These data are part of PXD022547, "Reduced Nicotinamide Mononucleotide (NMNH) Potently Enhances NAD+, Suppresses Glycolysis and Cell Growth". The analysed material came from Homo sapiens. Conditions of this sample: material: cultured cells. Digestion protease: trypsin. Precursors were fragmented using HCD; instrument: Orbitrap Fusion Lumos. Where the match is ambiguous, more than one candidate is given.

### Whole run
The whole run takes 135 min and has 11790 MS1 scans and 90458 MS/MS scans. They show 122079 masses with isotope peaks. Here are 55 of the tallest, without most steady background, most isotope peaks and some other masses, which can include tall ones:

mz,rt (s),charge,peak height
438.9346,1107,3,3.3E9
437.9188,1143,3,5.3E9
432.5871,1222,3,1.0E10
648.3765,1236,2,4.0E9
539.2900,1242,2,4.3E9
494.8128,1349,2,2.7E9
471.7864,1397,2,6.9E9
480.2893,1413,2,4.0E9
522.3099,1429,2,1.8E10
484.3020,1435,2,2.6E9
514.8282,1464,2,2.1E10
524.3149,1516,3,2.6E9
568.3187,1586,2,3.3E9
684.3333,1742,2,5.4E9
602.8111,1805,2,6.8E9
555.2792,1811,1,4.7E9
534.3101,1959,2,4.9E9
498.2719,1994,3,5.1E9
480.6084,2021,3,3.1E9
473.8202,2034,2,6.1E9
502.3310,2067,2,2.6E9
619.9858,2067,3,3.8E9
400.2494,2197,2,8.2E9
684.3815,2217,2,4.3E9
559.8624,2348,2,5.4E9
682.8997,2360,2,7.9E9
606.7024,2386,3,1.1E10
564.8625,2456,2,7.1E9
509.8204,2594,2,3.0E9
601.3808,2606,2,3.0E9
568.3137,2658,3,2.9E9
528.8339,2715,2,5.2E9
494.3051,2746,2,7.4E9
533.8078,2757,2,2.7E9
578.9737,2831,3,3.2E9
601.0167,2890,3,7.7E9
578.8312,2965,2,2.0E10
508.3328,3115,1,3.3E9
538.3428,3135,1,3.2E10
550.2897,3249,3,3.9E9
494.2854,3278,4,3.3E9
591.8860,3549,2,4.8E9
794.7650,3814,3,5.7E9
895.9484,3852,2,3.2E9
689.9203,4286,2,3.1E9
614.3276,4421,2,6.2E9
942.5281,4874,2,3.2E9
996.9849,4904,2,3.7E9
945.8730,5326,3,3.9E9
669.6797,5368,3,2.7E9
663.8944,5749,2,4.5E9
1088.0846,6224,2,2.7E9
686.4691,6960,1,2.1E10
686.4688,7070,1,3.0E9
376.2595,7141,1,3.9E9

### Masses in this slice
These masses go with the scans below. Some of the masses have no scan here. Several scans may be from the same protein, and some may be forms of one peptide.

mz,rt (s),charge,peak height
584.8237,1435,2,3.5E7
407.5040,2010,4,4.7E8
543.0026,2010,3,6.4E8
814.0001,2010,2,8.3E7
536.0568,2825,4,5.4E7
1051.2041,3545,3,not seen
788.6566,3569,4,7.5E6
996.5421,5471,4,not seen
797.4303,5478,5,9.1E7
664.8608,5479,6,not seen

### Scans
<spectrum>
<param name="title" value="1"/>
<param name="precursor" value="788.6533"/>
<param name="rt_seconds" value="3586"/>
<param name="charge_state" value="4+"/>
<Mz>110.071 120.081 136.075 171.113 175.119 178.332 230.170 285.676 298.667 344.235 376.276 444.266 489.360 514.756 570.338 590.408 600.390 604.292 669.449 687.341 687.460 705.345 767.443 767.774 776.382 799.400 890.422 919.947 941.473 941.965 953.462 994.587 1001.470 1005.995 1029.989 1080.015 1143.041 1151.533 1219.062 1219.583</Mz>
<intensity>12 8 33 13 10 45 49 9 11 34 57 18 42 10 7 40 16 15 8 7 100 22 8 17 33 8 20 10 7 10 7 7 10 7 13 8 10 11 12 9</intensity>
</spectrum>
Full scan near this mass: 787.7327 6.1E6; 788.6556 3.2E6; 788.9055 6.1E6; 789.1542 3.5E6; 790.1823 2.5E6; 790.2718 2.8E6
Labelled peaks:
| m/z | ion |
|---|---|
| 136.075 | imm(Y) |
| 230.170 | intact tag |
| 344.235 | y4++ |
| 376.276 | y1 |
| 444.266 | b2 |
| 489.360 | y2 |
| 590.408 | y3 |
| 604.292 | b3 |
| 669.449 | y4-H2O |
| 687.341 | b4-H2O |
| 687.460 | y4 |
| 705.345 | b4 |
| 776.382 | b5 |
| 890.422 | b6 |
| 919.947 | b12++ |
| 994.587 | y7 |
| 1001.470 | b13++ |
| 1029.989 | b14++ |
| 1143.041 | b17-NH3++ |
| 1151.533 | b17++ |
Peptide: (tmt)-VDC(cam)TANTN(deam)TC(cam)NK(tmt)YGVSGYPTLK(tmt)
How sure: low
Runners-up: (tmt)-VDC(cam)TANTNTC(cam)N(deam)K(tmt)YGVSGYPTLK(tmt) [low]
Protein: Protein disulfide-isomerase A3 (PDIA3, P30101)

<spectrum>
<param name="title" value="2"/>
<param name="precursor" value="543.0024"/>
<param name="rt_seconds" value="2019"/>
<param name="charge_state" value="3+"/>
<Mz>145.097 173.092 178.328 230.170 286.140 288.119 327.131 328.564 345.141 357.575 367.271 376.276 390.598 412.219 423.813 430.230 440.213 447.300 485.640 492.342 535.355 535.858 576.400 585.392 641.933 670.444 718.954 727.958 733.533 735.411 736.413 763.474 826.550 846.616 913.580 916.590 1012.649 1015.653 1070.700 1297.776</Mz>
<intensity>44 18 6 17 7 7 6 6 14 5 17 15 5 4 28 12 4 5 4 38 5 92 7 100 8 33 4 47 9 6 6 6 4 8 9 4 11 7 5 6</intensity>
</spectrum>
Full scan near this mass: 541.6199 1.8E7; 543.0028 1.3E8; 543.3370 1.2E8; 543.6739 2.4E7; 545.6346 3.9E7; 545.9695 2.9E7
Labelled peaks:
| m/z | ion |
|---|---|
| 145.097 | a2 |
| 173.092 | b2 |
| 230.170 | intact tag |
| 286.140 | int DGI |
| 288.119 | b3 |
| 327.131 | b4-H2O |
| 345.141 | b4 |
| 367.271 | y2++ |
| 376.276 | y1 |
| 423.813 | y3++ |
| 440.213 | b5-H2O |
| 447.300 | y8+++ |
| 485.640 | y9+++ |
| 492.342 | y4++ |
| 535.858 | y5++ |
| 585.392 | y6++ |
| 641.933 | y7++ |
| 670.444 | y8++ |
| 718.954 | y9-H2O++ |
| 727.958 | y9++ |
| 733.533 | y2 |
| 763.474 | y10++ |
| 846.616 | y3 |
| 1070.700 | y5 |
Peptide: TADGIVSHLK(tmt)K(tmt)
How sure: high
Protein: Protein disulfide-isomerase A3 (PDIA3, P30101)

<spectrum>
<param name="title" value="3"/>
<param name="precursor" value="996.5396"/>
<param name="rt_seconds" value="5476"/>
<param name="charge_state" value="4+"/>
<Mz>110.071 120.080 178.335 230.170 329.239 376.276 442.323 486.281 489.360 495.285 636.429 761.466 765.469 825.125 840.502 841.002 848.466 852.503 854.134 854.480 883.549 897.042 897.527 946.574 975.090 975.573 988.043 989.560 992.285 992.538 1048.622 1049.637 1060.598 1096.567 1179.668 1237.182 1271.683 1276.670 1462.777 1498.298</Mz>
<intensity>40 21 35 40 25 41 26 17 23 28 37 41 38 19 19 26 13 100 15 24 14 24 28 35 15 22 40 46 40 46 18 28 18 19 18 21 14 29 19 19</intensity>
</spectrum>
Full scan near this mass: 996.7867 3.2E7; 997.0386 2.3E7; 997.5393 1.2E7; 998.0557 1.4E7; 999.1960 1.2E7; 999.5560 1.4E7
Labelled peaks:
| m/z | ion |
|---|---|
| 110.071 | imm(H) |
| 120.080 | imm(F) |
| 230.170 | intact tag |
| 376.276 | y1 |
| 486.281 | y6-H2O++ |
| 489.360 | y2 |
| 495.285 | y6++ |
| 636.429 | y3 |
| 761.466 | b7++ |
| 765.469 | y4 |
| 825.125 | b16+++ |
| 840.502 | b9++ |
| 841.002 | b9++ 13C |
| 852.503 | y5 |
| 854.134 | b17+++ |
| 897.042 | b10++ |
| 946.574 | b11++ |
| 975.090 | b12++ |
| 989.560 | y6 |
| 992.285 | prec-NH3++++ |
| 992.538 | prec-NH3++++ 13C |
| 1048.622 | b13++ |
| 1049.637 | b5 |
| 1060.598 | y7 |
| 1179.668 | b15++ |
| 1237.182 | b16++ |
| 1271.683 | b17-H2O++ |
| 1276.670 | y9 |
Peptide: (tmt)-K(tmt)FISDK(tmt)DASIVGFFDDSFSEAHSEFLK(tmt)
How sure: high
Protein: Protein disulfide-isomerase A3 (PDIA3, P30101)

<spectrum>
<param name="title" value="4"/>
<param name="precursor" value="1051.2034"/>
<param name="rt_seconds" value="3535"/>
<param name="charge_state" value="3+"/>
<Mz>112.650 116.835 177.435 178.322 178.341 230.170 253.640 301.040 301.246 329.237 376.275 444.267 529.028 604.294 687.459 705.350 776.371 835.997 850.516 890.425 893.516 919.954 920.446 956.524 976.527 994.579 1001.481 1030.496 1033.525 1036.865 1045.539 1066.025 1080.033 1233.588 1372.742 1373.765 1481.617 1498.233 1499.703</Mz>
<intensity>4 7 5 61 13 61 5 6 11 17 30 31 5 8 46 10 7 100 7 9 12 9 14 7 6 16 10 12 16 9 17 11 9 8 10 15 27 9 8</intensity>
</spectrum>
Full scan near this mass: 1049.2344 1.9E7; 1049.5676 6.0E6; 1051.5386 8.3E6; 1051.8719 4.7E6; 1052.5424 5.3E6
Labelled peaks:
| m/z | ion |
|---|---|
| 230.170 | intact tag |
| 301.246 | a1 |
| 329.237 | b1 |
| 376.275 | y1 |
| 444.267 | b2 |
| 604.294 | b3 |
| 687.459 | y4 |
| 705.350 | b4 |
| 776.371 | b5 |
| 835.997 | y11++ |
| 850.516 | y5 |
| 890.425 | b6 |
| 893.516 | y12++ |
| 919.954 | b12++ |
| 994.579 | y7 |
| 1001.481 | b13++ |
| 1045.539 | prec-NH3+++ |
| 1481.617 | b11 |
Peptide: (tmt)-VDC(cam)TANTNTC(cam)N(deam)K(tmt)YGVSGYPTLK(tmt)
How sure: fairly high
Protein: Protein disulfide-isomerase A3 (PDIA3, P30101)

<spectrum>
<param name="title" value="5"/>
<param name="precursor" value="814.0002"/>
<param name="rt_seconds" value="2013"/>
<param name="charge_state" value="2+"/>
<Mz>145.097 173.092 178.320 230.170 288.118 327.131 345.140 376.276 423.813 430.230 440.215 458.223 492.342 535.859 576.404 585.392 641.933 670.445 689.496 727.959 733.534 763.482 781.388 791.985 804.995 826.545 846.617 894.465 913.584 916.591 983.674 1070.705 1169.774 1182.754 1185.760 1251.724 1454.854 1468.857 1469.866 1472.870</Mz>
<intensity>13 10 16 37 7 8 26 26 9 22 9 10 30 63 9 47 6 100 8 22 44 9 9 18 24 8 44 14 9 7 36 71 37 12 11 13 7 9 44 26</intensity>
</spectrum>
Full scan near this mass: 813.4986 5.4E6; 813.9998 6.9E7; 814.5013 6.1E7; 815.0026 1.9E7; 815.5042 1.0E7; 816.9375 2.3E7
The same neutral mass as scan 2, at another charge and at about the same time. Shared peaks include scan 2's y3, y5, y5++, y6++, y7++, y8++, y9++ and y10++.
Labelled peaks:
| m/z | ion |
|---|---|
| 145.097 | a2 |
| 173.092 | b2 |
| 230.170 | intact tag |
| 288.118 | b3 |
| 327.131 | b4-H2O |
| 345.140 | b4 |
| 376.276 | y1 |
| 430.230 | a5 |
| 440.215 | b5-H2O |
| 458.223 | b5 |
| 535.859 | y5++ |
| 585.392 | y6++ |
| 641.933 | y7++ |
| 670.445 | y8++ |
| 727.959 | y9++ |
| 733.534 | y2 |
| 763.482 | y10++ |
| 781.388 | b8 |
| 804.995 | prec-H2O++ |
| 846.617 | y3 |
| 894.465 | b9 |
| 983.674 | y4 |
| 1070.705 | y5 |
| 1169.774 | y6 |
| 1251.724 | b10 |
Peptide: TADGIVSHLK(tmt)K(tmt)
How sure: high
Protein: Protein disulfide-isomerase A3 (PDIA3, P30101)

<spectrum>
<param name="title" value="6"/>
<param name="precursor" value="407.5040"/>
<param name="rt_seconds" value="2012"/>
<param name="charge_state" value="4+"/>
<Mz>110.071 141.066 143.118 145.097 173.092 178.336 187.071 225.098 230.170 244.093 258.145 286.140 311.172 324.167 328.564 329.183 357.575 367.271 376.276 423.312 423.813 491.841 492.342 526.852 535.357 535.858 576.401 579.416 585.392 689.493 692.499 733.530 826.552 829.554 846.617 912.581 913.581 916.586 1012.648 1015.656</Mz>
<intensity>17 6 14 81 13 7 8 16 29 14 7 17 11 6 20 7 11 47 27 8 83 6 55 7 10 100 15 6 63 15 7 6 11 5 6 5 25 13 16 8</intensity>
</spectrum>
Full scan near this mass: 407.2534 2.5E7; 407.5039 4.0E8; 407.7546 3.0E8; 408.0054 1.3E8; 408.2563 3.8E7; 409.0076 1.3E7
The same neutral mass as scan 5, at another charge and at about the same time. Recurring here: scan 5's b2, y1, y2, y3, y5++ and y6++.
Labelled peaks:
| m/z | ion |
|---|---|
| 110.071 | imm(H) |
| 145.097 | a2 |
| 173.092 | b2 |
| 187.071 | int AD |
| 225.098 | int SH |
| 230.170 | intact tag |
| 244.093 | int ADG |
| 286.140 | int DGI |
| 324.167 | int VSH |
| 328.564 | y4+++ |
| 357.575 | y5+++ |
| 367.271 | y2++ |
| 376.276 | y1 |
| 423.813 | y3++ |
| 492.342 | y4++ |
| 526.852 | y5-H2O++ |
| 535.858 | y5++ |
| 585.392 | y6++ |
| 733.530 | y2 |
| 846.617 | y3 |
Peptide: TADGIVSHLK(tmt)K(tmt)
How sure: high
Protein: Protein disulfide-isomerase A3 (PDIA3, P30101)

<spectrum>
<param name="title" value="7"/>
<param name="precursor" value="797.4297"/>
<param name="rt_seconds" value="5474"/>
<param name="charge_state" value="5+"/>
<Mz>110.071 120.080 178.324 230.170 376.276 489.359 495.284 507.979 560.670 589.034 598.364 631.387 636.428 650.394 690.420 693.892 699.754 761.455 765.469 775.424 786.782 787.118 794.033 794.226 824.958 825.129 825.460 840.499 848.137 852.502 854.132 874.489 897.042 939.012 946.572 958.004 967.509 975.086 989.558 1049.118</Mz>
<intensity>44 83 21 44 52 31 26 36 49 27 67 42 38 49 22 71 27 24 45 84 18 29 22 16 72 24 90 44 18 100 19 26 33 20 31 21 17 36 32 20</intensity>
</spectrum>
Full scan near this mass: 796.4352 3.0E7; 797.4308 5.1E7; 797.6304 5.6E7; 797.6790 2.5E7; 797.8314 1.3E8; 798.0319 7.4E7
Same neutral mass as scan 3, at another charge and at about the same time. Recurring here: that scan's b17+++, y1, y2, y3, y4, y5, y6 and y6++.
Labelled peaks:
| m/z | ion |
|---|---|
| 110.071 | imm(H) |
| 120.080 | imm(F) |
| 230.170 | intact tag |
| 376.276 | y1 |
| 489.359 | y2 |
| 495.284 | y6++ |
| 507.979 | b7+++ |
| 560.670 | b9+++ |
| 598.364 | b10+++ |
| 631.387 | b11+++ |
| 636.428 | y3 |
| 650.394 | b12+++ |
| 765.469 | y4 |
| 786.782 | b15+++ |
| 787.118 | b15+++ 13C |
| 794.033 | prec-NH3^5 |
| 794.226 | prec-NH3^5 13C |
| 825.129 | b16+++ |
| 840.499 | b9++ |
| 852.502 | y5 |
| 854.132 | b17+++ |
| 897.042 | b10++ |
| 946.572 | b11++ |
| 975.086 | b12++ |
| 989.558 | y6 |
Peptide: (tmt)-K(tmt)FISDK(tmt)DASIVGFFDDSFSEAHSEFLK(tmt)
How sure: high
Protein: Protein disulfide-isomerase A3 (PDIA3, P30101)

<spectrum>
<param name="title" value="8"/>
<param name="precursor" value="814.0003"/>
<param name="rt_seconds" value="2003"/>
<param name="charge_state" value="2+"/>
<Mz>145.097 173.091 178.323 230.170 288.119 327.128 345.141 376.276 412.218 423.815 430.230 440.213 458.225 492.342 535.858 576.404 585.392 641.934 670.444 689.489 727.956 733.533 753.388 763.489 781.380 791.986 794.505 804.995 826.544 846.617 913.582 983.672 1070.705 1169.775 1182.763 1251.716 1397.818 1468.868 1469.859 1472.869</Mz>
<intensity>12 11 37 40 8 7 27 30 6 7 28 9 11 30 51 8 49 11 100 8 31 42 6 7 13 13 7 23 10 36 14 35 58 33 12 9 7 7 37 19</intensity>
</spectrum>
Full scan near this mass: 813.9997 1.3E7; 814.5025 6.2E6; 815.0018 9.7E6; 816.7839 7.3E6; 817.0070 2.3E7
The same precursor as scan 5 and at about the same time. The peaks in common include scan 5's y4, y5, y5++, y6, y6++, y7++, y8++ and y9++.
Labelled peaks:
| m/z | ion |
|---|---|
| 145.097 | a2 |
| 173.091 | b2 |
| 230.170 | intact tag |
| 288.119 | b3 |
| 327.128 | b4-H2O |
| 345.141 | b4 |
| 376.276 | y1 |
| 430.230 | a5 |
| 440.213 | b5-H2O |
| 458.225 | b5 |
| 535.858 | y5++ |
| 585.392 | y6++ |
| 641.934 | y7++ |
| 670.444 | y8++ |
| 727.956 | y9++ |
| 733.533 | y2 |
| 753.388 | a8 |
| 781.380 | b8 |
| 804.995 | prec-H2O++ |
| 846.617 | y3 |
| 983.672 | y4 |
| 1070.705 | y5 |
| 1169.775 | y6 |
| 1251.716 | b10 |
Peptide: TADGIVSHLK(tmt)K(tmt)
How sure: high
Protein: Protein disulfide-isomerase A3 (PDIA3, P30101)

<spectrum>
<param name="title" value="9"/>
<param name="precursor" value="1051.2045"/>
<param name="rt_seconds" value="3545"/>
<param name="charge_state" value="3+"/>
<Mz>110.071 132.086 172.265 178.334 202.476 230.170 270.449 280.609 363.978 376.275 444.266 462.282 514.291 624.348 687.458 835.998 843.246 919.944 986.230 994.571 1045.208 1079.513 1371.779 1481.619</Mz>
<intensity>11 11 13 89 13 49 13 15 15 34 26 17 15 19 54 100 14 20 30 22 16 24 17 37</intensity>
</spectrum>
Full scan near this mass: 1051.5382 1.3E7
Same precursor as scan 4 and at about the same time. Recurring here: that scan's b2, b11, b12++, y1, y4, y7 and y11++.
Labelled peaks:
| m/z | ion |
|---|---|
| 230.170 | intact tag |
| 376.275 | y1 |
| 444.266 | b2 |
| 687.458 | y4 |
| 835.998 | y11++ |
| 919.944 | b12++ |
| 994.571 | y7 |
| 1045.208 | prec-H2O+++ |
| 1079.513 | b15++ |
| 1481.619 | b11 |
Peptide: (tmt)-VDC(cam)TANTNTC(cam)N(deam)K(tmt)YGVSGYPTLK(tmt)
How sure: medium
Runners-up: (tmt)-VDC(cam)TANTN(deam)TC(cam)NK(tmt)YGVSGYPTLK(tmt) [very low]; (tmt)-VDC(cam)TAN(deam)TNTC(cam)NK(tmt)YGVSGYPTLK(tmt) [very low]
Protein: Protein disulfide-isomerase A3 (PDIA3, P30101)

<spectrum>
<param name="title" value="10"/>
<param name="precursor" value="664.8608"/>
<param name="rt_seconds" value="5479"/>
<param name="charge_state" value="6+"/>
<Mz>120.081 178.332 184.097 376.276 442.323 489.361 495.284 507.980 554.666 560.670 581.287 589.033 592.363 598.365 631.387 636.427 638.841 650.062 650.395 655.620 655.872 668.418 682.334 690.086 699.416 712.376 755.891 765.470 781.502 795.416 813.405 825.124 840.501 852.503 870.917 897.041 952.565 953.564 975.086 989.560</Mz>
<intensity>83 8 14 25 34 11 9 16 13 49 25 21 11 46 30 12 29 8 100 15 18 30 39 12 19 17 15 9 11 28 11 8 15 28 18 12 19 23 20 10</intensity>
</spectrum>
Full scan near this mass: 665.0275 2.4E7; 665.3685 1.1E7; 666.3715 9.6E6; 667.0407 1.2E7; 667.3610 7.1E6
Labelled peaks:
| m/z | ion |
|---|---|
| 120.081 | imm(F) |
| 376.276 | y1 |
| 489.361 | y2 |
| 495.284 | y6++ |
| 507.980 | b7+++ |
| 560.670 | b9+++ |
| 598.365 | b10+++ |
| 631.387 | b11+++ |
| 636.427 | y3 |
| 638.841 | y9++ |
| 650.395 | b12+++ |
| 699.416 | b13+++ |
| 712.376 | y10++ |
| 755.891 | y11++ |
| 765.470 | y4 |
| 813.405 | y12++ |
| 825.124 | b16+++ |
| 840.501 | b9++ |
| 852.503 | y5 |
| 870.917 | y13++ |
| 897.041 | b10++ |
| 975.086 | b12++ |
| 989.560 | y6 |
Peptide: (tmt)-K(tmt)FISDK(tmt)DASIVGFFDDSFSEAHSEFLK(tmt) isolated at M+1
How sure: high
Protein: Protein disulfide-isomerase A3 (PDIA3, P30101)

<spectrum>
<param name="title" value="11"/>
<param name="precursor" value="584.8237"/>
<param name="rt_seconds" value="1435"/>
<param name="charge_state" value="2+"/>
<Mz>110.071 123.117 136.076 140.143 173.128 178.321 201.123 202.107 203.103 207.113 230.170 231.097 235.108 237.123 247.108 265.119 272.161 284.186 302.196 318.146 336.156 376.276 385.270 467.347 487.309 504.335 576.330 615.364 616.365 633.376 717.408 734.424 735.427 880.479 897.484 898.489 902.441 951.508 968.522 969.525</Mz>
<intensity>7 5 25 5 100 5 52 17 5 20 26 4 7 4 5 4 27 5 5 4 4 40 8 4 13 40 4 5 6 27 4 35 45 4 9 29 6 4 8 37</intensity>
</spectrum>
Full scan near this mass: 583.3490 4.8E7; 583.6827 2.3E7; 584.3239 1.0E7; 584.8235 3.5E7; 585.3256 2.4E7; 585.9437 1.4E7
Labelled peaks:
| m/z | ion |
|---|---|
| 136.076 | imm(Y) |
| 173.128 | a2 |
| 201.123 | b2 |
| 203.103 | int TE-CO |
| 207.113 | int AY-CO |
| 230.170 | intact tag |
| 231.097 | int TE |
| 235.108 | int AY |
| 237.123 | int YT-CO |
| 247.108 | int YT-H2O |
| 265.119 | int YT |
| 272.161 | b3 |
| 318.146 | int AYT-H2O |
| 336.156 | int AYT |
| 376.276 | y1 |
| 487.309 | y2-NH3 |
| 504.335 | y2 |
| 615.364 | y3-H2O |
| 633.376 | y3 |
| 734.424 | y4 |
| 897.484 | y5 |
| 968.522 | y6 |
Peptide: TVAYTEQK(tmt)
How sure: high
Protein: Protein disulfide-isomerase A3 (PDIA3, P30101)

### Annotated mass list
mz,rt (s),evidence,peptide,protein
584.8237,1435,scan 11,TVAYTEQK(tmt),PDIA3
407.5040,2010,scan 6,TADGIVSHLK(tmt)K(tmt),PDIA3
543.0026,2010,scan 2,TADGIVSHLK(tmt)K(tmt),PDIA3
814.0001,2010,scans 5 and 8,TADGIVSHLK(tmt)K(tmt),PDIA3
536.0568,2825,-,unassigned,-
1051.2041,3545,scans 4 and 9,(tmt)-VDC(cam)TANTNTC(cam)N(deam)K(tmt)YGVSGYPTLK(tmt),PDIA3
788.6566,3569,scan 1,(tmt)-VDC(cam)TANTN(deam)TC(cam)NK(tmt)YGVSGYPTLK(tmt) (site uncertain),PDIA3
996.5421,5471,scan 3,(tmt)-K(tmt)FISDK(tmt)DASIVGFFDDSFSEAHSEFLK(tmt),PDIA3
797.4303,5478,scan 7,(tmt)-K(tmt)FISDK(tmt)DASIVGFFDDSFSEAHSEFLK(tmt),PDIA3
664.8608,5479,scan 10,(tmt)-K(tmt)FISDK(tmt)DASIVGFFDDSFSEAHSEFLK(tmt) isolated at M+1,PDIA3

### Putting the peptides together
- Scans 1, 2, 3, 4, 5, 6, 7, 8, 9, 10 and 11: 4 peptides of Protein disulfide-isomerase A3 (PDIA3, P30101). These scans cover residues 83-104, 120-130, 147-173 and 219-226 of its 505 residues.